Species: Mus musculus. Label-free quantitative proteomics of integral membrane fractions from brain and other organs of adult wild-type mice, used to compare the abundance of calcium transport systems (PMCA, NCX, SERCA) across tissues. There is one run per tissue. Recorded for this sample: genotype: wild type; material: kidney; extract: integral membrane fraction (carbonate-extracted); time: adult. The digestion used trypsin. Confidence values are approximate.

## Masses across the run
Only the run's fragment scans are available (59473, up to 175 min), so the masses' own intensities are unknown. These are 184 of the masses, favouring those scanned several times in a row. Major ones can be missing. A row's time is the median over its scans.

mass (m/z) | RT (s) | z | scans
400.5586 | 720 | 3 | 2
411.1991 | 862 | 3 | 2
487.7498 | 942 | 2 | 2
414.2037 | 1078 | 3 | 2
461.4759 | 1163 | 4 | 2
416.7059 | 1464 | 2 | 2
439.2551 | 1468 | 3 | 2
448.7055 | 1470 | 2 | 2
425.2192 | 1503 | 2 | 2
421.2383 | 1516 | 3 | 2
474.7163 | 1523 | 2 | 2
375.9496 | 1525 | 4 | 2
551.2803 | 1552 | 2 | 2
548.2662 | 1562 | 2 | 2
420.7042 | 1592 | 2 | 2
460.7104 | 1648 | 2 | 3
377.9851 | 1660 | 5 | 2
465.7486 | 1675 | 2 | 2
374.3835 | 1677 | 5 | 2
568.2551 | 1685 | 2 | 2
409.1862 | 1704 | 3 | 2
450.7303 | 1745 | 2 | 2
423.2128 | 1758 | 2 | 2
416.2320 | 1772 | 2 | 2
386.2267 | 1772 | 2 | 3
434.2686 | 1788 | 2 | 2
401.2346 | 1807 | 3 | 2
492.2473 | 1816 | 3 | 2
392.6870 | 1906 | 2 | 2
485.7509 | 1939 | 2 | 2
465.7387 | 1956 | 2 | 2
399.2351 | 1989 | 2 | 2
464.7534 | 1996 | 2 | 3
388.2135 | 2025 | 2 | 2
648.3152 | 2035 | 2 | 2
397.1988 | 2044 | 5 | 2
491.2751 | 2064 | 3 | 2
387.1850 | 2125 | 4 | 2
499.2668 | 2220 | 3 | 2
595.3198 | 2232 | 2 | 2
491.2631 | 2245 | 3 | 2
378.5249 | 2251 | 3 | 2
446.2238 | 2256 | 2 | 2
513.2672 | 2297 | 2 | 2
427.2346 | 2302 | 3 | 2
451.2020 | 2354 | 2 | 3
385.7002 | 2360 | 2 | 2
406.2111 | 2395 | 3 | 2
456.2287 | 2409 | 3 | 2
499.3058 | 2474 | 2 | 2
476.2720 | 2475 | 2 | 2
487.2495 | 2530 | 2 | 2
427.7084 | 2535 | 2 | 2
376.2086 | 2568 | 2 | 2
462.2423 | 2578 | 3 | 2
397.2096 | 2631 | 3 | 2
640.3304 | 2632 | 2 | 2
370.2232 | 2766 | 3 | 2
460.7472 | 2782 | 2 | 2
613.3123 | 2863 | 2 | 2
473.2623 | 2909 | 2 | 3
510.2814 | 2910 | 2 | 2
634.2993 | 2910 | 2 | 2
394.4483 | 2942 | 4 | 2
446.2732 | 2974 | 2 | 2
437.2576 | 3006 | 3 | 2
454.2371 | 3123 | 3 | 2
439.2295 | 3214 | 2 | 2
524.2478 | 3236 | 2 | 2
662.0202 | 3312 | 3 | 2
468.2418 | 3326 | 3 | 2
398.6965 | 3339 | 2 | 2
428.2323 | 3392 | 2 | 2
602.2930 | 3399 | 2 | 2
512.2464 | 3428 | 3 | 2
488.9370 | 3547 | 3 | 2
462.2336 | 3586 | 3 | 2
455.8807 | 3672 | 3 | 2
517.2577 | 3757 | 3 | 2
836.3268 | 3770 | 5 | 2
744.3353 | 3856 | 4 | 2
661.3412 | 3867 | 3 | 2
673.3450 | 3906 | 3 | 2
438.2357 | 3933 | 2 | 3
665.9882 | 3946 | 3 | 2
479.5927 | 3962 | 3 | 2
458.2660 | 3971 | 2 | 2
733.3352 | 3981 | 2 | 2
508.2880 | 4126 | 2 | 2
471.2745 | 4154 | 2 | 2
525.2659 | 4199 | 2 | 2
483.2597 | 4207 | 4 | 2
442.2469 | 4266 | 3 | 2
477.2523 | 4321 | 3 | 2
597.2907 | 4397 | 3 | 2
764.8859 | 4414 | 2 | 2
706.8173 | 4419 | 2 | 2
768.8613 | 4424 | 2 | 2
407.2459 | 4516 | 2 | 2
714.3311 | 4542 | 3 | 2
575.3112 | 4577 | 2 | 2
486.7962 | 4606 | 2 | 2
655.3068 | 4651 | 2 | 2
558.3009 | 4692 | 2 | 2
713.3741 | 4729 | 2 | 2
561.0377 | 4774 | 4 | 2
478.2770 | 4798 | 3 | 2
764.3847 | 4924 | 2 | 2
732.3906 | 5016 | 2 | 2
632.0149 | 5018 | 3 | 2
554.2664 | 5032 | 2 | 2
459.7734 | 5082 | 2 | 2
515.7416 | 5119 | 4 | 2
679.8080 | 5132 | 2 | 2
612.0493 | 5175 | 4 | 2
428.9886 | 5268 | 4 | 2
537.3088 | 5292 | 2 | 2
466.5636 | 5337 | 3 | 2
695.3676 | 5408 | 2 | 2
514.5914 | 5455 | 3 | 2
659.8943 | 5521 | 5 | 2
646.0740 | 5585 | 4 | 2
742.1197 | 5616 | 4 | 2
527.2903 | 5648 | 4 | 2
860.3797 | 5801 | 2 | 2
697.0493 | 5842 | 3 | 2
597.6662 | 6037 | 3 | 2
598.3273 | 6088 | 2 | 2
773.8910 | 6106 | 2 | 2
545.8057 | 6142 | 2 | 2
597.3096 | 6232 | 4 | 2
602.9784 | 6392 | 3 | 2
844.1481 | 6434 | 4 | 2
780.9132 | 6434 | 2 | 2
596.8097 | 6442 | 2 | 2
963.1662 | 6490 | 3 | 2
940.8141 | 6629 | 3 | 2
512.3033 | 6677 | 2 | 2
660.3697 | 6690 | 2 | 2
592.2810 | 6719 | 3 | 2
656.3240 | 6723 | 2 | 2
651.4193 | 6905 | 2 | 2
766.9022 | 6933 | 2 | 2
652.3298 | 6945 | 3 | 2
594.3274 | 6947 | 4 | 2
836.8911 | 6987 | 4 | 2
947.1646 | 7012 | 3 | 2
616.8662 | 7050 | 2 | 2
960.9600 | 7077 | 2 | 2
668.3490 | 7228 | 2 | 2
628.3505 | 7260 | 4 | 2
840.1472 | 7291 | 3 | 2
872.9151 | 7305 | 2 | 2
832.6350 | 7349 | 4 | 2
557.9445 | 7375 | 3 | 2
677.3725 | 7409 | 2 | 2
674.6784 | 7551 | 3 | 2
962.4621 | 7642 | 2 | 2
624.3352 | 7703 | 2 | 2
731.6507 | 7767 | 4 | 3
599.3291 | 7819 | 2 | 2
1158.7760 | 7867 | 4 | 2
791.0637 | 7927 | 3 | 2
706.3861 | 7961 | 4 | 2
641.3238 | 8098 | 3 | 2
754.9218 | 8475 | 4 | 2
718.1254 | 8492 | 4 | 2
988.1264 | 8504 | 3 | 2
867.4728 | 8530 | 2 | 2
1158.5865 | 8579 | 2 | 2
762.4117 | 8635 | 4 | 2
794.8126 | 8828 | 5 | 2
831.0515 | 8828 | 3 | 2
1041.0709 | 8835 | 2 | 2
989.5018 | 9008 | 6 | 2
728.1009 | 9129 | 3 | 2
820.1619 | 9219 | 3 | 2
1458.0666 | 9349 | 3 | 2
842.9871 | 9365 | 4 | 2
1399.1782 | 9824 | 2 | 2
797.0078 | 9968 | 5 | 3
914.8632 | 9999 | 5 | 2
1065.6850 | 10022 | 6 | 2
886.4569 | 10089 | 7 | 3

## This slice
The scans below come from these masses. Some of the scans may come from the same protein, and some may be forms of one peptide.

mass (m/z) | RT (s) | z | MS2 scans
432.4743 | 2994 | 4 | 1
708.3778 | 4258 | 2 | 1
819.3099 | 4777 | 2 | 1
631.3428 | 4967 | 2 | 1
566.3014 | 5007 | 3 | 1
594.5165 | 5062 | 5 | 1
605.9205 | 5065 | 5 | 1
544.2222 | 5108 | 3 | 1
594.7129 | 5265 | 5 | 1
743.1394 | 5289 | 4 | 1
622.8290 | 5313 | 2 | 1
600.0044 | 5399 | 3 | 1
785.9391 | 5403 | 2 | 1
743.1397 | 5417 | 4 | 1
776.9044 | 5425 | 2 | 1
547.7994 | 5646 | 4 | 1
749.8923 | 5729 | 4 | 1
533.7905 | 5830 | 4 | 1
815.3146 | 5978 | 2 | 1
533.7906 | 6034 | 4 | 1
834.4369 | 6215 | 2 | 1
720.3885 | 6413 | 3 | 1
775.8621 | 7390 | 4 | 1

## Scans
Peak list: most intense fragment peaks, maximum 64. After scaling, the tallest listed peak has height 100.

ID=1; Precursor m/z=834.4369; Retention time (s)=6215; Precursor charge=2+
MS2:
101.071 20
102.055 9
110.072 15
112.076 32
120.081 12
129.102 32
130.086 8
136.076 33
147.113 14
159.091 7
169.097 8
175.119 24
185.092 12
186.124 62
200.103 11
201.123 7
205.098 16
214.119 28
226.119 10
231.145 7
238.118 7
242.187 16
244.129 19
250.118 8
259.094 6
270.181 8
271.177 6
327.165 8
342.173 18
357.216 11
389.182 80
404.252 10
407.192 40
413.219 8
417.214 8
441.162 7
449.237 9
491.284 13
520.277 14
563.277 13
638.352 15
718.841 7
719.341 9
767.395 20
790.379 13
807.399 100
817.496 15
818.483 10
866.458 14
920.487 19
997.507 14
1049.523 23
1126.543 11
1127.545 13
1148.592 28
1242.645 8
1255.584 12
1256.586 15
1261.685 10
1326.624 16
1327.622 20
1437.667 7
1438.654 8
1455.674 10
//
Putative peptide: (fo)-YSKIVEIPFNSTNK [0.45]; YSK(fo)IVEIPFNSTNK [0.45]
Protein: Sodium/potassium-transporting ATPase subunit alpha-1 (Atp1a1, Q8VDN2)
What each peak is for the leading candidate:
147.113 y(1) +K
449.237 y(4) +STN
563.277 y(5) +N
807.399 y(7) +PF
920.487 y(8) +I
1049.523 y(9) +E
1148.592 y(10) +V
1261.685 y(11) +I
407.192 b(3) +(fo)-YSK
520.277 b(4) +I
129.102 y(1)-H2O
130.086 y(1)-NH3
244.129 y(2)-NH3
790.379 y(7)-NH3
389.182 b(3)-H2O
102.055 immonium E
120.081 immonium F
136.076 immonium Y

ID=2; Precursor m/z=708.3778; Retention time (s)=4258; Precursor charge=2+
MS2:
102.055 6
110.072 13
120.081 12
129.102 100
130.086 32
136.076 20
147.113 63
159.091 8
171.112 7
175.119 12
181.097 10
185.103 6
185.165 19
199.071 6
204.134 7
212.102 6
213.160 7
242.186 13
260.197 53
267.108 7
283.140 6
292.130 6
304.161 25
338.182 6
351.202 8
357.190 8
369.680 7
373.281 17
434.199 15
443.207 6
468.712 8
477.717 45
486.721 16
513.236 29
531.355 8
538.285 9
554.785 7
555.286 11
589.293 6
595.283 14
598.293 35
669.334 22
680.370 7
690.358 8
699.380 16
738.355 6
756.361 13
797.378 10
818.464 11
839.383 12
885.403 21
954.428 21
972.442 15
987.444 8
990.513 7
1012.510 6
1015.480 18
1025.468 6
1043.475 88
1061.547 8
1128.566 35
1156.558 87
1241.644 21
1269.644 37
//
Putative peptide: (fo)-RAVAGDASESALLK [0.75]
Protein: Sodium/potassium-transporting ATPase subunit alpha-1 (Atp1a1, Q8VDN2), if the peptide is right
What each peak is:
147.113 y(1) +K
260.197 y(2) +L
373.281 y(3) +L
531.355 y(5) +SA
818.464 y(8) +ASE
990.513 y(10) +GD
1061.547 y(11) +A
185.103 b(1) +(fo)-R
598.293 b(6)
669.334 b(7) +A
756.361 b(8) +S
885.403 b(9) +E
443.207 b(9)++
972.442 b(10) +S
486.721 b(10)++
1043.475 b(11) +A
1156.558 b(12) +L
1269.644 b(13) +L
129.102 y(1)-H2O
130.086 y(1)-NH3
242.186 y(2)-H2O
338.182 b(3)-NH3
738.355 b(8)-H2O
369.680 b(8)-H2O++
434.199 b(9)-H2O++
954.428 b(10)-H2O
477.717 b(10)-H2O++
1025.468 b(11)-H2O
513.236 b(11)-H2O++
1015.480 a(11)
1128.566 a(12)
1241.644 a(13)
699.380 precursor-H2O++
171.112 internal AV
102.055 immonium E

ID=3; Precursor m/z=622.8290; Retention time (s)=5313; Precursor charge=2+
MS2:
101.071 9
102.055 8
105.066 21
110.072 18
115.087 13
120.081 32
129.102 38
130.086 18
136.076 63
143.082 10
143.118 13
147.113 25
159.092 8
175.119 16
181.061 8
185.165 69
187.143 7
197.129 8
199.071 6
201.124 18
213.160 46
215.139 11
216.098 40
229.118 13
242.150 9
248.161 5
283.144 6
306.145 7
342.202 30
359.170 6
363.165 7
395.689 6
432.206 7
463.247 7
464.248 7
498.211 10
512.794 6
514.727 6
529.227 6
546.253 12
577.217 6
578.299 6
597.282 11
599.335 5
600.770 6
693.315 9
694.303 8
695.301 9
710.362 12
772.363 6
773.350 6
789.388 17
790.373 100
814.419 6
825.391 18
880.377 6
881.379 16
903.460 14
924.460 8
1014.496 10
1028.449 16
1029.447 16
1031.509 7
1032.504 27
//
Putative peptide: IVEIPFNSTN(-nh3)K [0.65]; IVEIPFN(-nh3)STNK [0.05]
Protein: Sodium/potassium-transporting ATPase subunit alpha-1 (Atp1a1, Q8VDN2), if the peptide is right
What each peak is for the leading candidate:
147.113 y(1) +K
432.206 y(4) +STN(-nh3)
546.253 y(5) +N
693.315 y(6) +F
790.373 y(7) +P
395.689 y(7)++
903.460 y(8) +I
1032.504 y(9) +E
213.160 b(2) +IV
342.202 b(3) +E
129.102 y(1)-H2O
130.086 y(1)-NH3
529.227 y(5)-NH3
772.363 y(7)-H2O
773.350 y(7)-NH3
1014.496 y(9)-H2O
185.165 a(2)
181.061 internal TN(-nh3)-H2O
199.071 internal TN(-nh3)
201.124 internal VE-CO
229.118 internal VE
359.170 internal PFN
102.055 immonium E
120.081 immonium F

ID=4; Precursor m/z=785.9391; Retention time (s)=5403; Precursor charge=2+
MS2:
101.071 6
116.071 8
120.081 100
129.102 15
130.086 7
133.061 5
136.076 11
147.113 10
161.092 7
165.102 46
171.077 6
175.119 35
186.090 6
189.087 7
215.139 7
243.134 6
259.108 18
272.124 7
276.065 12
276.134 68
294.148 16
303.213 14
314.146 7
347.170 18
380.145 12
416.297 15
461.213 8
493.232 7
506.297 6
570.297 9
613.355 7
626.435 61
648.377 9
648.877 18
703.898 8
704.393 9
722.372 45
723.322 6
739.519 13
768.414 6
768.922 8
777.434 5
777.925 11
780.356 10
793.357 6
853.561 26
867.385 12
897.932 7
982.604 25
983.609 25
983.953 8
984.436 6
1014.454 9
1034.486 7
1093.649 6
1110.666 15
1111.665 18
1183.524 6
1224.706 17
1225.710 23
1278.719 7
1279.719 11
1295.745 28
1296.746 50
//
Putative peptide: FQANQENLPILKR [0.99]
Protein: Sodium/potassium-transporting ATPase subunit alpha-1 (Atp1a1, Q8VDN2)
What each peak is:
175.119 y(1) +R
303.213 y(2) +K
416.297 y(3) +L
626.435 y(5) +PI
739.519 y(6) +L
853.561 y(7) +N
982.604 y(8) +E
1110.666 y(9) +Q
1224.706 y(10) +N
1295.745 y(11) +A
648.377 y(11)++
276.134 b(2) +FQ
347.170 b(3) +A
461.213 b(4) +N
1093.649 y(9)-NH3
1278.719 y(11)-NH3
703.898 y(12)-NH3++
259.108 b(2)-NH3
777.434 precursor-NH3++
314.146 internal QAN
101.071 immonium Q
120.081 immonium F
704.393 y(12)-NH3++ M+1
983.609 y(8) M+1
1111.665 y(9) M+1
1225.710 y(10) M+1
1279.719 y(11)-NH3 M+1

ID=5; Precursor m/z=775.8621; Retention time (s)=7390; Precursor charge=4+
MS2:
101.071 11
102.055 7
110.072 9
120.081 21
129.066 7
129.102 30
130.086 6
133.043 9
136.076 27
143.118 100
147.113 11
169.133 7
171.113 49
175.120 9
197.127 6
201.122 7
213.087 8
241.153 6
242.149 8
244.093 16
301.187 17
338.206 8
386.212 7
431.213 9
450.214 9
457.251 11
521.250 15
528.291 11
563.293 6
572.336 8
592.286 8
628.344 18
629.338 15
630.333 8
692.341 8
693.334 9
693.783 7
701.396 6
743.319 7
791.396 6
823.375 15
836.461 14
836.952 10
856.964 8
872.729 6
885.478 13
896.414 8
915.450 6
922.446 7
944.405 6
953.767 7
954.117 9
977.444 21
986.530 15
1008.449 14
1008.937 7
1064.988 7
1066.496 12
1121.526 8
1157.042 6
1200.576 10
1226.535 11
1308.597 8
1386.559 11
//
Putative peptide: AVAGDASESALLKC(cam)IEVC(cam)C(cam)GSVMEMREK [0.99]
Protein: Sodium/potassium-transporting ATPase subunit alpha-1 (Atp1a1, Q8VDN2)
What each peak is:
147.113 y(1) +K
563.293 y(4) +MRE
692.341 y(5) +E
823.375 y(6) +M
922.446 y(7) +V
1066.496 y(9) +GS
1226.535 y(10) +C(cam)
1386.559 y(11) +C(cam)
693.783 y(11)++
743.319 y(12)++ +V
944.405 y(15)++ +C(cam)IE
1008.449 y(16)++ +K
1064.988 y(17)++ +L
1121.526 y(18)++ +L
1157.042 y(19)++ +A
1200.576 y(20)++ +S
1308.597 y(22)++ +SE
872.729 y(22)+++
896.414 y(23)+++ +A
953.767 y(25)+++ +GD
977.444 y(26)+++ +A
171.113 b(2) +AV
242.149 b(3) +A
129.102 y(1)-H2O
130.086 y(1)-NH3
143.118 a(2)
101.071 internal AG-CO
129.066 internal AG
244.093 internal AGD
102.055 immonium E
133.043 immonium C(cam)

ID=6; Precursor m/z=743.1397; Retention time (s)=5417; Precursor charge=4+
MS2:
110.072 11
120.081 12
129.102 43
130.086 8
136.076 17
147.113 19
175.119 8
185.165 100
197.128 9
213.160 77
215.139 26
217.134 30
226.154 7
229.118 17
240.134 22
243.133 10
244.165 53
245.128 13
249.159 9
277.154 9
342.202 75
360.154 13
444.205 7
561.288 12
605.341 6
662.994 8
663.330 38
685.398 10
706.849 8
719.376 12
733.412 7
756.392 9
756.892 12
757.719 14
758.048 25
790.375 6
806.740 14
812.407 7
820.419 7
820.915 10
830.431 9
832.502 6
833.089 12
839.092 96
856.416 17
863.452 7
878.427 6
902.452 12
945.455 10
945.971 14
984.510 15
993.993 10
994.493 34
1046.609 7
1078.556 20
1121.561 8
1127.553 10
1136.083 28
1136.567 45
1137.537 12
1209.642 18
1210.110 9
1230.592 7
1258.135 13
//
Putative peptide: IVEIPFN(deam)STNKYQLSIHKNPNASEPK [0.80]; IVEIPFNSTN(deam)KYQLSIHKNPNASEPK [0.05]
Protein: Sodium/potassium-transporting ATPase subunit alpha-1 (Atp1a1, Q8VDN2)
What each peak is for the leading candidate:
147.113 y(1) +K
244.165 y(2) +P
856.416 y(8)
984.510 y(9) +K
1121.561 y(10) +H
561.288 y(10)++
863.452 y(15)++
1078.556 y(19)++
719.376 y(19)+++
757.719 y(20)+++ +N(deam)
806.740 y(21)+++ +F
1258.135 y(22)++ +P
839.092 y(22)+++
213.160 b(2) +IV
342.202 b(3) +E
129.102 y(1)-H2O
130.086 y(1)-NH3
226.154 y(2)-H2O
1127.553 y(20)-NH3++
185.165 a(2)
215.139 internal EI-CO
217.134 internal PF-CO
229.118 internal VE
243.133 internal EI
245.128 internal PF
360.154 internal PFN(deam)
110.072 immonium H
120.081 immonium F
136.076 immonium Y
758.048 y(20)+++ M+1

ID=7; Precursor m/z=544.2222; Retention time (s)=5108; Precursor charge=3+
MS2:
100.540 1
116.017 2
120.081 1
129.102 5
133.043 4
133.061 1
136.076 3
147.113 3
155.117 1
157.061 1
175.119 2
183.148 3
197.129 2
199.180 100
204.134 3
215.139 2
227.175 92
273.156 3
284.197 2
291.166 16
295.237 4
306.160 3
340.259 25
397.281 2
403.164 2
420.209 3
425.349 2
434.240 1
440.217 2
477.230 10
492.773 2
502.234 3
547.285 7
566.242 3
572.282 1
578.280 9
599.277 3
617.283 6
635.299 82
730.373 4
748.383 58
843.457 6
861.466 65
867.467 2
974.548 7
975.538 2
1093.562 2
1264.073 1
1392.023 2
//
Putative peptide: C(cam)IEVC(cam)C(cam)GSVMEMR [0.90]
Protein: Sodium/potassium-transporting ATPase subunit alpha-1 (Atp1a1, Q8VDN2)
What each peak is:
175.119 y(1) +R
306.160 y(2) +M
566.242 y(4) +ME
403.164 b(3) +C(cam)IE
502.234 b(4) +V
133.043 a(1)

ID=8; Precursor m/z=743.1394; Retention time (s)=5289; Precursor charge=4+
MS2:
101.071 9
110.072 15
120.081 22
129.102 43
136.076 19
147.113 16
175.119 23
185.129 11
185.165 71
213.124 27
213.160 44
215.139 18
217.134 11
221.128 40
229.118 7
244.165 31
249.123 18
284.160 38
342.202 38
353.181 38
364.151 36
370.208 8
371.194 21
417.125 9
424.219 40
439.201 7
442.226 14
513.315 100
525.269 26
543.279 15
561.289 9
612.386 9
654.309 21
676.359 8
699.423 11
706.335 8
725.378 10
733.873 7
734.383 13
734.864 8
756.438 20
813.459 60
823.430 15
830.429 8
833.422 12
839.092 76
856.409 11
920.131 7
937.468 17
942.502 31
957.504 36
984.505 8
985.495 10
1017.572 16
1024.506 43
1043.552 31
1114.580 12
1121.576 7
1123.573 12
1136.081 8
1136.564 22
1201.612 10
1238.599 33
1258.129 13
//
Putative peptide: IVEIPFN(deam)STNKYQLSIHKNPNASEPK [0.35]; IVEIPFNSTN(deam)KYQLSIHKNPNASEPK [0.35]; IVEIPFNSTNKYQ(deam)LSIHKNPNASEPK [0.15]
Protein: Sodium/potassium-transporting ATPase subunit alpha-1 (Atp1a1, Q8VDN2)
What each peak is for the leading candidate:
147.113 y(1) +K
244.165 y(2) +P
856.409 y(8)
984.505 y(9) +K
1121.576 y(10) +H
561.289 y(10)++
1136.081 y(20)++
1258.129 y(22)++ +PF
839.092 y(22)+++
213.160 b(2) +IV
342.202 b(3) +E
1114.580 b(19)++
129.102 y(1)-H2O
442.226 y(4)-H2O
985.495 b(9)-NH3
185.165 a(2)
101.071 immonium Q
110.072 immonium H
120.081 immonium F
136.076 immonium Y

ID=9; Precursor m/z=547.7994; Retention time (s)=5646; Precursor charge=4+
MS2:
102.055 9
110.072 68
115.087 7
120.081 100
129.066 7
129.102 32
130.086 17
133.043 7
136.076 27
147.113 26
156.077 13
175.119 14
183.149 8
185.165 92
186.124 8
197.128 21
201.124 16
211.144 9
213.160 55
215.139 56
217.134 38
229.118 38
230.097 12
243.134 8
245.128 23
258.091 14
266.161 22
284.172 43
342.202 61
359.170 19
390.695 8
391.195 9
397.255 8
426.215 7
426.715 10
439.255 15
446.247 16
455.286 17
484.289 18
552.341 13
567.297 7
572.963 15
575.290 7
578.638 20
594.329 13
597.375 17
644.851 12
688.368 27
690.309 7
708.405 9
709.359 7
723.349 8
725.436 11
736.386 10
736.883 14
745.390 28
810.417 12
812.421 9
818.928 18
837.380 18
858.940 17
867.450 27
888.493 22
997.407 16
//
Putative peptide: IVEIPFNSTNK(cam)YQLSIHK [0.75]
Protein: Sodium/potassium-transporting ATPase subunit alpha-1 (Atp1a1, Q8VDN2), if the peptide is right
What each peak is:
147.113 y(1) +K
284.172 y(2) +H
397.255 y(3) +I
484.289 y(4) +S
597.375 y(5) +L
725.436 y(6) +Q
888.493 y(7) +Y
594.329 y(9)++ +NK(cam)
644.851 y(10)++ +T
688.368 y(11)++ +S
745.390 y(12)++ +N
818.928 y(13)++ +F
867.450 y(14)++ +P
578.638 y(14)+++
213.160 b(2) +IV
342.202 b(3) +E
455.286 b(4) +I
552.341 b(5) +P
129.102 y(1)-H2O
130.086 y(1)-NH3
266.161 y(2)-H2O
708.405 y(6)-NH3
736.386 y(12)-H2O++
736.883 y(12)-NH3++
810.417 y(13)-NH3++
858.940 y(14)-NH3++
185.165 a(2)
183.149 internal IP-CO
201.124 internal LS
211.144 internal IP
215.139 internal EI-CO
217.134 internal PF-CO
229.118 internal VE
243.134 internal EI
245.128 internal PF
359.170 internal PFN
439.255 internal VEIP
102.055 immonium E
110.072 immonium H
120.081 immonium F
136.076 immonium Y

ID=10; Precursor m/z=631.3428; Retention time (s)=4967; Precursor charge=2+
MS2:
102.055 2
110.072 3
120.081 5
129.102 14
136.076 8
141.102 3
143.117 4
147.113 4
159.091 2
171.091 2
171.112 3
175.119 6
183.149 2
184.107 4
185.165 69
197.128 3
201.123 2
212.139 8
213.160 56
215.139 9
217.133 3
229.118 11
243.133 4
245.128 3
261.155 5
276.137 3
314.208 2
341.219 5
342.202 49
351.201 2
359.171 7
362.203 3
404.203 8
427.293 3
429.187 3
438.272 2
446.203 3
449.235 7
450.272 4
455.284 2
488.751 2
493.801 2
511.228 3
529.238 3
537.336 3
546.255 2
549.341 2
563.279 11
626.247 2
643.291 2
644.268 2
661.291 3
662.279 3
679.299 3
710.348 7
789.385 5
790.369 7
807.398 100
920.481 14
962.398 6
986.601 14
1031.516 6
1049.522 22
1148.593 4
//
Putative peptide: IVEIPFNSTNK [0.99]
Protein: Sodium/potassium-transporting ATPase subunit alpha-1 (Atp1a1, Q8VDN2)
What each peak is:
147.113 y(1) +K
261.155 y(2) +N
362.203 y(3) +T
449.235 y(4) +S
563.279 y(5) +N
710.348 y(6) +F
807.398 y(7) +P
404.203 y(7)++
920.481 y(8) +I
1049.522 y(9) +E
1148.593 y(10) +V
213.160 b(2) +IV
342.202 b(3) +E
455.284 b(4) +I
129.102 y(1)-H2O
546.255 y(5)-NH3
789.385 y(7)-H2O
790.369 y(7)-NH3
1031.516 y(9)-H2O
185.165 a(2)
314.208 a(3)
427.293 a(4)
201.123 internal VE-CO
215.139 internal EI-CO
217.133 internal PF-CO
229.118 internal VE
243.133 internal EI
245.128 internal PF
359.171 internal PFN
446.203 internal PFNS
661.291 internal PFNSTN
102.055 immonium E
120.081 immonium F
Looks chimeric with: M(ox)KPNILVVGFK, 2+, precursor 631.37. Ions: b(2) 276.137, y(3) 351.201, y(4) 450.272, y(5) 549.341, y(9) 986.601

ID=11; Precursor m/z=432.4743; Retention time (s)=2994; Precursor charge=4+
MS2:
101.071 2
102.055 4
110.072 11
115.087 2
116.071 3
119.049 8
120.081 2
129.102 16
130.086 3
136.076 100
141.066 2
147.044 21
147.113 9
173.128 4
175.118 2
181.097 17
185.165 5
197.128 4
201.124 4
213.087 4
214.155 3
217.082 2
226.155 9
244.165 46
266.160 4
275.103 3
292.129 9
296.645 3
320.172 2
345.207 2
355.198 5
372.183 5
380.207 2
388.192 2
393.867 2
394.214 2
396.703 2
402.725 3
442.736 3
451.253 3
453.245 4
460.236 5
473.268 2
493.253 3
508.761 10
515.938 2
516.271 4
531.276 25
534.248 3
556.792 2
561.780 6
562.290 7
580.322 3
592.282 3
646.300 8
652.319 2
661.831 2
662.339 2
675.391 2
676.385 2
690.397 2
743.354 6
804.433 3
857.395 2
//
Putative peptide: YQLSIHKNPN(deam)ASEPK [0.99]
Protein: Sodium/potassium-transporting ATPase subunit alpha-1 (Atp1a1, Q8VDN2)
What each peak is:
147.113 y(1) +K
244.165 y(2) +P
460.236 y(4) +SE
531.276 y(5) +A
646.300 y(6) +N(deam)
743.354 y(7) +P
372.183 y(7)++
857.395 y(8) +N
493.253 y(9)++ +K
561.780 y(10)++ +H
661.831 y(12)++ +SI
292.129 b(2) +YQ
129.102 y(1)-H2O
130.086 y(1)-NH3
226.155 y(2)-H2O
355.198 y(3)-H2O
275.103 b(2)-NH3
388.192 b(3)-NH3
173.128 internal LS-CO
201.124 internal LS
213.087 internal PN(deam)
217.082 internal SE
266.160 internal HK
101.071 immonium Q
102.055 immonium E
110.072 immonium H
136.076 immonium Y
662.339 y(12)++ M+1

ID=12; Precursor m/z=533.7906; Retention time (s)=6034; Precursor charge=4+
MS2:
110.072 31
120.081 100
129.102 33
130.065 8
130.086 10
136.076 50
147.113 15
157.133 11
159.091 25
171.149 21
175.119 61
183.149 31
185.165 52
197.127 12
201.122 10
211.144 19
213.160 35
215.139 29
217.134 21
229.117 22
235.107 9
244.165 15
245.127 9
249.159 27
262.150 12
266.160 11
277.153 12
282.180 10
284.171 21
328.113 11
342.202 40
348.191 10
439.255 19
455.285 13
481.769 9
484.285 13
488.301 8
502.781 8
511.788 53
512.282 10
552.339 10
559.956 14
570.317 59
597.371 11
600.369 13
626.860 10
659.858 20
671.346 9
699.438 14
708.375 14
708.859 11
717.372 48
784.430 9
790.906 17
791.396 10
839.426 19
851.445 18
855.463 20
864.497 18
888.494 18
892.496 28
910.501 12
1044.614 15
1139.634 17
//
Relative to scan 10, this peptide measures about 870.46 Da heavier. Recurring here: that scan's b(2), b(3), b(4) and y(1). Shifted by that mass, divided by the ion's charge: scan 10's y(7)++ to 839.426 (y(14)++ here).
Putative peptide: IVEIPFN(deam)STNKYQLSIHK [0.95]
Protein: Sodium/potassium-transporting ATPase subunit alpha-1 (Atp1a1, Q8VDN2)
What each peak is:
147.113 y(1) +K
284.171 y(2) +H
484.285 y(4) +SI
597.371 y(5) +L
888.494 y(7) +YQ
659.858 y(11)++
717.372 y(12)++ +N(deam)
790.906 y(13)++ +F
839.426 y(14)++ +P
559.956 y(14)+++
213.160 b(2) +IV
342.202 b(3) +E
455.285 b(4) +I
552.339 b(5) +P
129.102 y(1)-H2O
130.086 y(1)-NH3
266.160 y(2)-H2O
708.859 y(12)-NH3++
185.165 a(2)
183.149 internal IP-CO
201.122 internal LS
211.144 internal IP
217.134 internal PF-CO
229.117 internal VE
245.127 internal PF
439.255 internal VEIP
110.072 immonium H
120.081 immonium F
136.076 immonium Y

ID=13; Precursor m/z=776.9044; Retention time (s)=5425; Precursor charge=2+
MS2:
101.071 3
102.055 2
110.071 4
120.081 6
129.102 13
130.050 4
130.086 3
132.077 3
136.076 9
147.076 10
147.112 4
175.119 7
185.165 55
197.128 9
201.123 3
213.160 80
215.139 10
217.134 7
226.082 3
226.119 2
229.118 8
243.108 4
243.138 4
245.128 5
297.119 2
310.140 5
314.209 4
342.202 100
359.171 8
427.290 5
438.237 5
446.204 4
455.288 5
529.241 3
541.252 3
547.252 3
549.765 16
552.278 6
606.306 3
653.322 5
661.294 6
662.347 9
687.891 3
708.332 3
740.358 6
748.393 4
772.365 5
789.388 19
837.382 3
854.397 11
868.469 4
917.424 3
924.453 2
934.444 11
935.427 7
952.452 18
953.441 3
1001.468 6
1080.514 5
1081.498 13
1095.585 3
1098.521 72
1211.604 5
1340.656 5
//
Against scan 10, this peptide measures about 291.12 Da heavier. The peaks in common include scan 10's b(2), b(3) and b(4). Moved by the same mass: scan 10's y(1) to 438.237 (y(3) here), y(2) to 552.278 (y(4) here), y(3) to 653.322 (y(5) here), y(4) to 740.358 (y(6) here), y(5) to 854.397 (y(7) here).
Putative peptide: IVEIPFNSTNKYQ [0.99]
Protein: Sodium/potassium-transporting ATPase subunit alpha-1 (Atp1a1, Q8VDN2)
What each peak is:
147.076 y(1) +Q
310.140 y(2) +Y
438.237 y(3) +K
552.278 y(4) +N
653.322 y(5) +T
740.358 y(6) +S
854.397 y(7) +N
1001.468 y(8) +F
1098.521 y(9) +P
549.765 y(9)++
1211.604 y(10) +I
606.306 y(10)++
1340.656 y(11) +E
213.160 b(2) +IV
342.202 b(3) +E
455.288 b(4) +I
130.050 y(1)-NH3
1080.514 y(9)-H2O
1081.498 y(9)-NH3
541.252 y(9)-NH3++
185.165 a(2)
314.209 a(3)
427.290 a(4)
201.123 internal VE-CO
217.134 internal PF-CO
229.118 internal VE
245.128 internal PF
359.171 internal PFN
446.204 internal PFNS
547.252 internal PFNST
661.294 internal PFNSTN
101.071 immonium Q
102.055 immonium E
120.081 immonium F
136.076 immonium Y

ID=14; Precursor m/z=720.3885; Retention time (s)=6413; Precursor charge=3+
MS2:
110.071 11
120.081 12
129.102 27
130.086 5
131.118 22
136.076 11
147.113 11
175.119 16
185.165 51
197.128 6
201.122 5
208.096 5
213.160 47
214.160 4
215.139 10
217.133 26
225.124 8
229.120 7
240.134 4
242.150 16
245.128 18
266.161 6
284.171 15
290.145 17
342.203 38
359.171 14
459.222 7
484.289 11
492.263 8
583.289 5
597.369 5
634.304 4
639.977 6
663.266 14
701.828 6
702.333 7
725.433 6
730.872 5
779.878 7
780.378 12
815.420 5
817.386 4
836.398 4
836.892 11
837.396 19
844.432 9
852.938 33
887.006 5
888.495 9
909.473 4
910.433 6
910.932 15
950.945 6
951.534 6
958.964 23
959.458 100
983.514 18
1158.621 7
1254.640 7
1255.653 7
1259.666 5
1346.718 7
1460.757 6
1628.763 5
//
Relative to scan 12, this peptide measures about 27.01 Da heavier. Shared peaks include that scan's b(2), b(3), y(1), y(2), y(4), y(5) and y(7). Shifted by that mass, divided by the ion's charge: scan 12's y(12)++ to 730.872, y(14)++ to 852.938.
Putative peptide: IVEIPFNSTNK(fo)YQLSIHK [0.85]
Protein: Sodium/potassium-transporting ATPase subunit alpha-1 (Atp1a1, Q8VDN2)
What each peak is:
147.113 y(1) +K
284.171 y(2) +H
484.289 y(4) +SI
597.369 y(5) +L
725.433 y(6) +Q
888.495 y(7) +Y
1158.621 y(9) +NK(fo)
1259.666 y(10) +T
1346.718 y(11) +S
1460.757 y(12) +N
730.872 y(12)++
852.938 y(14)++ +PF
909.473 y(15)++ +I
213.160 b(2) +IV
342.203 b(3) +E
129.102 y(1)-H2O
130.086 y(1)-NH3
266.161 y(2)-H2O
844.432 y(14)-NH3++
983.514 b(9)-H2O
1254.640 b(11)-NH3
185.165 a(2)
359.171 internal PFN
459.222 internal STNK(fo)
110.071 immonium H
120.081 immonium F
136.076 immonium Y
1255.653 b(11)-NH3 M+1

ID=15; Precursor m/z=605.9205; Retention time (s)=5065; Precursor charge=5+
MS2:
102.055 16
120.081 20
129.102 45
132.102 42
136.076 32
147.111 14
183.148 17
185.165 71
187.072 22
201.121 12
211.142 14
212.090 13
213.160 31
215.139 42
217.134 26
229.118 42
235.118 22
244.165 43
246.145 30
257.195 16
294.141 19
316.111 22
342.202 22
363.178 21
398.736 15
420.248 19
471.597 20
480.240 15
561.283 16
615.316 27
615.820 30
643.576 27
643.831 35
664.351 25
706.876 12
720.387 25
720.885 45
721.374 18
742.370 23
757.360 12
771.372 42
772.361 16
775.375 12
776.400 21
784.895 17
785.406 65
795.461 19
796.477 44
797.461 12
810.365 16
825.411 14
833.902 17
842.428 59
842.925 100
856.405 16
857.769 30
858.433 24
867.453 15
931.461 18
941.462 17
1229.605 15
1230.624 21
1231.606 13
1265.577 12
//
Putative peptide: IVEIPFNSTNK(cam)YQLSIHKNPNASEPK [0.20]; IVEIPFNSTNKYQLSIH(cam)KNPNASEPK [0.10]; IVEIPFNSTNKYQLSIHK(cam)NPNASEPK [0.05]
Protein: Sodium/potassium-transporting ATPase subunit alpha-1 (Atp1a1, Q8VDN2), if the peptide is right
What each peak is for the leading candidate:
147.111 y(1) +K
244.165 y(2) +P
742.370 y(7)
856.405 y(8) +N
561.283 y(10)++ +HK
776.400 y(20)+++
825.411 y(21)+++ +F
857.769 y(22)+++ +P
213.160 b(2) +IV
342.202 b(3) +E
129.102 y(1)-H2O
363.178 y(7)-NH3++
185.165 a(2)
102.055 immonium E
120.081 immonium F
136.076 immonium Y

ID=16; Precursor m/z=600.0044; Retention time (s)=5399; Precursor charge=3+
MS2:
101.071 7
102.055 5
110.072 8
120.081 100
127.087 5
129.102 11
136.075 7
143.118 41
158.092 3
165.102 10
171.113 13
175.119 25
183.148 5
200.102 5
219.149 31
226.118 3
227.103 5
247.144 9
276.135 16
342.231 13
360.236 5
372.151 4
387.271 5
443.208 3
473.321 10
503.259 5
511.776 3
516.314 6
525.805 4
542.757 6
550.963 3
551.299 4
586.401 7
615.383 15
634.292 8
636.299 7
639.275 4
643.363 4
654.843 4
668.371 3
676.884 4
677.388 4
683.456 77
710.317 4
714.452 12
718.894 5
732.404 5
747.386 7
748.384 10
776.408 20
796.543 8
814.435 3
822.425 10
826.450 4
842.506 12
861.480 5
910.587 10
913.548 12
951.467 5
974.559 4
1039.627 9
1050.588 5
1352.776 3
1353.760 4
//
Putative peptide: AVFQANQENLPILK(cam)R [0.90]
Protein: Sodium/potassium-transporting ATPase subunit alpha-1 (Atp1a1, Q8VDN2)
What each peak is:
175.119 y(1) +R
360.236 y(2) +K(cam)
473.321 y(3) +L
586.401 y(4) +I
683.456 y(5) +P
342.231 y(5)++
796.543 y(6) +L
910.587 y(7) +N
1039.627 y(8) +E
1352.776 y(11) +ANQ
676.884 y(11)++
171.113 b(2) +AV
158.092 y(1)-NH3
668.371 y(11)-NH3++
732.404 y(12)-NH3++
143.118 a(2)
200.102 internal QA
219.149 internal VF-CO
247.144 internal VF
276.135 internal FQ
372.151 internal NQE
101.071 immonium Q
102.055 immonium E
120.081 immonium F
677.388 y(11)++ M+1

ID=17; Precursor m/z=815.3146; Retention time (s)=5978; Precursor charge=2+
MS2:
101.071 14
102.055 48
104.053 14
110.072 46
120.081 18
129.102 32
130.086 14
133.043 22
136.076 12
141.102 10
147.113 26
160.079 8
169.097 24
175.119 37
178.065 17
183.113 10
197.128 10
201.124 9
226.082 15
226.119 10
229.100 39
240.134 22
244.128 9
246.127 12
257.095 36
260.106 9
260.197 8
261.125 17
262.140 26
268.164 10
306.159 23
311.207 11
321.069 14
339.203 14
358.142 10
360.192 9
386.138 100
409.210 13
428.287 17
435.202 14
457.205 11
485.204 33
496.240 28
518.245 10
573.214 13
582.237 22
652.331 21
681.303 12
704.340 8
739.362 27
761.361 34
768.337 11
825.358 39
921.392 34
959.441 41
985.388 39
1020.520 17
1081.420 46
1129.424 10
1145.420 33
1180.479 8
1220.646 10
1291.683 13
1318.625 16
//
Putative peptide: C(pyrocam)IEVC(cam)C(cam)GSVM(ox)EMR [0.75]
Protein: Sodium/potassium-transporting ATPase subunit alpha-1 (Atp1a1, Q8VDN2), if the peptide is right
What each peak is:
175.119 y(1) +R
306.159 y(2) +M
435.202 y(3) +E
582.237 y(4) +M(ox)
681.303 y(5) +V
768.337 y(6) +S
825.358 y(7) +G
985.388 y(8) +C(cam)
1145.420 y(9) +C(cam)
573.214 y(9)++
257.095 b(2) +C(pyrocam)I
386.138 b(3) +E
485.204 b(4) +V
704.340 y(6)-CH4SO
761.361 y(7)-CH4SO
921.392 y(8)-CH4SO
1081.420 y(9)-CH4SO
229.100 a(2)
358.142 a(3)
226.119 internal GSV-H2O
244.128 internal GSV
102.055 immonium E
104.053 immonium M
133.043 immonium C(cam)

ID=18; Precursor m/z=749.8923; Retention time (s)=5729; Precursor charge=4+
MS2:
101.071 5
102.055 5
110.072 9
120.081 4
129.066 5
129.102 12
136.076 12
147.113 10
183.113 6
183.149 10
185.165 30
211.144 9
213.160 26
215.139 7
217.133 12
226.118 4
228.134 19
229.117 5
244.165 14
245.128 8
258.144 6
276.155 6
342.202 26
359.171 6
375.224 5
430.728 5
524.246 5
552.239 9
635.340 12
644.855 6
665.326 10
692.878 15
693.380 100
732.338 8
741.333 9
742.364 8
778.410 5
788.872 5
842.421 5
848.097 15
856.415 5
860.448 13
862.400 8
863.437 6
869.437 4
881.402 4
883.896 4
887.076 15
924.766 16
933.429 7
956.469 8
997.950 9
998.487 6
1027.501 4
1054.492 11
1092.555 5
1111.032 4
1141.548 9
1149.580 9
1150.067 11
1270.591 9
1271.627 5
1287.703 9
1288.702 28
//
Putative peptide: IVEIPFNSTNK(fo)YQLSIHKNPNASEPK [0.15]; IVEIPFNS(fo)TNKYQLSIHKNPNASEPK [0.10]; IVEIPFNST(fo)NKYQLSIHKNPNASEPK [0.10]
Protein: Sodium/potassium-transporting ATPase subunit alpha-1 (Atp1a1, Q8VDN2), if the peptide is right
What each peak is for the leading candidate:
147.113 y(1) +K
244.165 y(2) +P
856.415 y(8)
1092.555 y(19)++
1149.580 y(20)++ +N
1271.627 y(22)++ +PF
848.097 y(22)+++
213.160 b(2) +IV
342.202 b(3) +E
129.102 y(1)-H2O
185.165 a(2)
359.171 internal PFN
101.071 immonium Q
102.055 immonium E
110.072 immonium H
120.081 immonium F
136.076 immonium Y

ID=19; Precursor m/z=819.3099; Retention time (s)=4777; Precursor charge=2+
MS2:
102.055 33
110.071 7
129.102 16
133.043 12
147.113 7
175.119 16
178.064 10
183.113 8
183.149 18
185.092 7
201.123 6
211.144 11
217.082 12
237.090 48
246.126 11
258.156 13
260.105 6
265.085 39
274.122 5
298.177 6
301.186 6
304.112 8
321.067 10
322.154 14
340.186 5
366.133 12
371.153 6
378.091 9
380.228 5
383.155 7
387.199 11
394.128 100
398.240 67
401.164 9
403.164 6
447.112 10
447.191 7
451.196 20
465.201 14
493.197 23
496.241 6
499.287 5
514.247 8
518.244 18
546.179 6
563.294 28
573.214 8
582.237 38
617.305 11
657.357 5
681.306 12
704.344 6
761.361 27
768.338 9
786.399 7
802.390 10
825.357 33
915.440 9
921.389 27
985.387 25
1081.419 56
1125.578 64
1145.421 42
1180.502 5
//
Putative peptide: C(triox)IEVC(cam)C(cam)GSVMEM(ox)R [0.85]
Protein: Sodium/potassium-transporting ATPase subunit alpha-1 (Atp1a1, Q8VDN2)
What each peak is:
175.119 y(1) +R
322.154 y(2) +M(ox)
451.196 y(3) +E
582.237 y(4) +M
681.306 y(5) +V
768.338 y(6) +S
825.357 y(7) +G
985.387 y(8) +C(cam)
1145.421 y(9) +C(cam)
573.214 y(9)++
265.085 b(2) +C(triox)I
394.128 b(3) +E
493.197 b(4) +V
258.156 y(2)-CH4SO
387.199 y(3)-CH4SO
617.305 y(5)-CH4SO
704.344 y(6)-CH4SO
761.361 y(7)-CH4SO
921.389 y(8)-CH4SO
1081.419 y(9)-CH4SO
237.090 a(2)
366.133 a(3)
465.201 a(4)
378.091 internal C(cam)C(cam)G
447.191 internal SVME
102.055 immonium E
133.043 immonium C(cam)

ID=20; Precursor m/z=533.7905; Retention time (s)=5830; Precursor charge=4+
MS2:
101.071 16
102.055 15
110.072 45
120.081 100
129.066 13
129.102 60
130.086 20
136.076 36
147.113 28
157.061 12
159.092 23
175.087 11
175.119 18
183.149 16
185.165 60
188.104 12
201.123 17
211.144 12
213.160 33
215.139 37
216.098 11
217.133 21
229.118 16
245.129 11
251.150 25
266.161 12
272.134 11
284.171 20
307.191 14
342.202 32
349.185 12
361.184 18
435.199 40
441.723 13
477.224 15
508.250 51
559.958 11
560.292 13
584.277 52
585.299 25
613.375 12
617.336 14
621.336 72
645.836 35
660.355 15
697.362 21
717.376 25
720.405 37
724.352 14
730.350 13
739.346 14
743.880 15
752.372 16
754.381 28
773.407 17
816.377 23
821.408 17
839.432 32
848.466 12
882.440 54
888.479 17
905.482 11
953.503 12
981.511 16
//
The same precursor as scan 12, but 3 min earlier. A modification may sit on another residue here, which would move the fragments between the two sites. The peaks in common include that scan's b(2), b(3), y(1), y(2), y(12)++, y(14)++ and y(14)+++.
Putative peptide: IVEIPFNSTN(deam)KYQLSIHK [0.70]; IVEIPFN(deam)STNKYQLSIHK [0.10]
Protein: Sodium/potassium-transporting ATPase subunit alpha-1 (Atp1a1, Q8VDN2), if the peptide is right
What each peak is for the leading candidate:
147.113 y(1) +K
284.171 y(2) +H
660.355 y(11)++
717.376 y(12)++ +N
839.432 y(14)++ +PF
559.958 y(14)+++
213.160 b(2) +IV
342.202 b(3) +E
129.102 y(1)-H2O
130.086 y(1)-NH3
266.161 y(2)-H2O
185.165 a(2)
101.071 immonium Q
102.055 immonium E
110.072 immonium H
120.081 immonium F
136.076 immonium Y
560.292 y(14)+++ M+1

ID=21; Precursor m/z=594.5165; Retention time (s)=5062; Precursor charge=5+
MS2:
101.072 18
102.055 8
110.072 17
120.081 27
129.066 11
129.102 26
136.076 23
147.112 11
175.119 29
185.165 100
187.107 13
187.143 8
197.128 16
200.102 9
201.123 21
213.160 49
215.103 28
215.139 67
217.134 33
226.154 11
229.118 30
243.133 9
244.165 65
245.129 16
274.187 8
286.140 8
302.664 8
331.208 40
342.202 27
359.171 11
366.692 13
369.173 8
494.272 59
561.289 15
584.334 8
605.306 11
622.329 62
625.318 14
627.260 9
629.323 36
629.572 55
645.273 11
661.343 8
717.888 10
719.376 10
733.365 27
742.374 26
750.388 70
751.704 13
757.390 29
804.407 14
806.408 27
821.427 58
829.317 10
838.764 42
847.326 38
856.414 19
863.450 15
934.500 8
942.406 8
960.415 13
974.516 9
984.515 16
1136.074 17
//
Against scan 10, the neutral mass is about 1706.88 Da heavier. The peaks in common include scan 10's b(2), b(3) and y(1).
Putative peptide: IVEIPFNSTNKYQLSIHKNPNASEPK [0.99]
Protein: Sodium/potassium-transporting ATPase subunit alpha-1 (Atp1a1, Q8VDN2)
What each peak is:
147.112 y(1) +K
244.165 y(2) +P
187.107 y(3)++ +E
742.374 y(7)
856.414 y(8) +N
984.515 y(9) +K
561.289 y(10)++ +H
661.343 y(12)++ +SI
717.888 y(13)++ +L
863.450 y(15)++ +YQ
719.376 y(19)+++
757.390 y(20)+++ +N
806.408 y(21)+++ +F
838.764 y(22)+++ +P
213.160 b(2) +IV
342.202 b(3) +E
129.102 y(1)-H2O
226.154 y(2)-H2O
185.165 a(2)
359.171 internal PFN
101.072 immonium Q
102.055 immonium E
110.072 immonium H
120.081 immonium F
136.076 immonium Y
Looks chimeric with: VDATEESDLAQQYGVR, 3+, precursor 594.28. Ions: y(1) 175.119, b(2) 215.103, y(2) 274.187, b(3) 286.140, y(3) 331.208, y(4) 494.272, y(5) 622.329, b(6) 645.273, y(6) 750.388, y(7) 821.427, b(8) 847.326, b(9) 960.415

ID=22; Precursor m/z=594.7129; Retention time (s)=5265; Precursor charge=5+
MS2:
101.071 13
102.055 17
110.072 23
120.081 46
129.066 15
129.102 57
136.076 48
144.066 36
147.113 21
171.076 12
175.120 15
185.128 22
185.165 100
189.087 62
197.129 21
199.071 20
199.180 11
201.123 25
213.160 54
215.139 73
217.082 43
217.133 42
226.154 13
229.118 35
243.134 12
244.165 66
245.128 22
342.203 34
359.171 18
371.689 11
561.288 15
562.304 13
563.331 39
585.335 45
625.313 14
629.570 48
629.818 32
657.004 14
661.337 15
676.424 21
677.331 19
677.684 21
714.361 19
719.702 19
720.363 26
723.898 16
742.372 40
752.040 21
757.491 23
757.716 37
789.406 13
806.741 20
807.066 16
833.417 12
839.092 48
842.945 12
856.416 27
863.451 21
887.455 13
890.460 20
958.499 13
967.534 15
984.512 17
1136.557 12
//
Putative peptide: IVEIPFN(deam)STNKYQLSIHKNPNASEPK [0.45]; IVEIPFNSTN(deam)KYQLSIHKNPNASEPK [0.40]
Protein: Sodium/potassium-transporting ATPase subunit alpha-1 (Atp1a1, Q8VDN2)
What each peak is for the leading candidate:
147.113 y(1) +K
244.165 y(2) +P
742.372 y(7)
371.689 y(7)++
856.416 y(8) +N
984.512 y(9) +K
561.288 y(10)++ +H
863.451 y(15)++
757.716 y(20)+++
806.741 y(21)+++ +F
839.092 y(22)+++ +P
213.160 b(2) +IV
342.203 b(3) +E
129.102 y(1)-H2O
226.154 y(2)-H2O
185.165 a(2)
101.071 immonium Q
102.055 immonium E
110.072 immonium H
120.081 immonium F
136.076 immonium Y

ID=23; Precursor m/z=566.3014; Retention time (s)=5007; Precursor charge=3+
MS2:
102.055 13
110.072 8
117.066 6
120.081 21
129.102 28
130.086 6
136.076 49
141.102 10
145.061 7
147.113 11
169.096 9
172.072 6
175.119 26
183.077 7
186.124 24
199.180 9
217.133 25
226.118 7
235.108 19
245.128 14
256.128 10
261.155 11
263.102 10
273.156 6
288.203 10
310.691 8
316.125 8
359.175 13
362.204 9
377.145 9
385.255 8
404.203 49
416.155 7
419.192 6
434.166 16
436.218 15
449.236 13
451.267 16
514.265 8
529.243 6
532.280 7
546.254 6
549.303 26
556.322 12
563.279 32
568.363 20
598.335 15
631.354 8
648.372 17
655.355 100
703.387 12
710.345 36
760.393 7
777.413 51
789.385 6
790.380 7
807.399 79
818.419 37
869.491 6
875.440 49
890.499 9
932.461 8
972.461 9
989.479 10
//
Putative peptide: (cam)-YSKIVEIPFNSTNK [0.35]; YSK(cam)IVEIPFNSTNK [0.35]
Protein: Sodium/potassium-transporting ATPase subunit alpha-1 (Atp1a1, Q8VDN2), if the peptide is right
What each peak is for the leading candidate:
147.113 y(1) +K
261.155 y(2) +N
362.204 y(3) +T
449.236 y(4) +S
563.279 y(5) +N
710.345 y(6) +F
807.399 y(7) +P
404.203 y(7)++
436.218 b(3) +(cam)-YSK
549.303 b(4) +I
648.372 b(5) +V
777.413 b(6) +E
890.499 b(7) +I
129.102 y(1)-H2O
130.086 y(1)-NH3
546.254 y(5)-NH3
789.385 y(7)-H2O
790.380 y(7)-NH3
419.192 b(3)-NH3
532.280 b(4)-NH3
760.393 b(6)-NH3
217.133 internal PF-CO
245.128 internal PF
102.055 immonium E
120.081 immonium F
136.076 immonium Y

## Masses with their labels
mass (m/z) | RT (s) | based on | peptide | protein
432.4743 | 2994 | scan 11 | YQLSIHKNPN(deam)ASEPK | Atp1a1
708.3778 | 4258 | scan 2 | (fo)-RAVAGDASESALLK (uncertain) | Atp1a1, if the peptide is right
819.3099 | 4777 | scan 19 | C(triox)IEVC(cam)C(cam)GSVMEM(ox)R | Atp1a1
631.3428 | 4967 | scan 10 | IVEIPFNSTNK | Atp1a1
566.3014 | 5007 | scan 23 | (cam)-YSKIVEIPFNSTNK (only a guess) | Atp1a1, if the peptide is right
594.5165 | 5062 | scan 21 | IVEIPFNSTNKYQLSIHKNPNASEPK | Atp1a1
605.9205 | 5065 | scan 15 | IVEIPFNSTNK(cam)YQLSIHKNPNASEPK (only a guess) | Atp1a1, if the peptide is right
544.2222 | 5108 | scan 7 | C(cam)IEVC(cam)C(cam)GSVMEMR | Atp1a1
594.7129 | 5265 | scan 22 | IVEIPFN(deam)STNKYQLSIHKNPNASEPK (site uncertain) | Atp1a1
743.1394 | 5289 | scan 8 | IVEIPFN(deam)STNKYQLSIHKNPNASEPK (site uncertain) | Atp1a1
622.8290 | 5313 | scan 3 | IVEIPFNSTN(-nh3)K (uncertain) | Atp1a1, if the peptide is right
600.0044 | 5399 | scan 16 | AVFQANQENLPILK(cam)R | Atp1a1
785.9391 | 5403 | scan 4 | FQANQENLPILKR | Atp1a1
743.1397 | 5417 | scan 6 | IVEIPFN(deam)STNKYQLSIHKNPNASEPK (site uncertain) | Atp1a1
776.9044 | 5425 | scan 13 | IVEIPFNSTNKYQ | Atp1a1
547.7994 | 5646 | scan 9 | IVEIPFNSTNK(cam)YQLSIHK (uncertain) | Atp1a1, if the peptide is right
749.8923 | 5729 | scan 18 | IVEIPFNSTNK(fo)YQLSIHKNPNASEPK (only a guess) | Atp1a1, if the peptide is right
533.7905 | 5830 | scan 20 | IVEIPFNSTN(deam)KYQLSIHK (uncertain) | Atp1a1, if the peptide is right
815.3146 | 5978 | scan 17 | C(pyrocam)IEVC(cam)C(cam)GSVM(ox)EMR (uncertain) | Atp1a1, if the peptide is right
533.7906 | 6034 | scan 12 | IVEIPFN(deam)STNKYQLSIHK | Atp1a1
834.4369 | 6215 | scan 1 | (fo)-YSKIVEIPFNSTNK (site uncertain) | Atp1a1
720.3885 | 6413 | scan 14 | IVEIPFNSTNK(fo)YQLSIHK | Atp1a1
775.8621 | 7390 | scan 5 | AVAGDASESALLKC(cam)IEVC(cam)C(cam)GSVMEMREK | Atp1a1

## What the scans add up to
- Scans 1, 4, 5, 6, 7, 8, 10, 11, 12, 13, 14, 16, 19, 21 and 22: 10 peptides of Sodium/potassium-transporting ATPase subunit alpha-1 (Atp1a1, Q8VDN2). These scans cover residues 431-502 of its 1023 residues. Scans 2, 3, 9, 15, 17, 18, 20 and 23 may belong here too.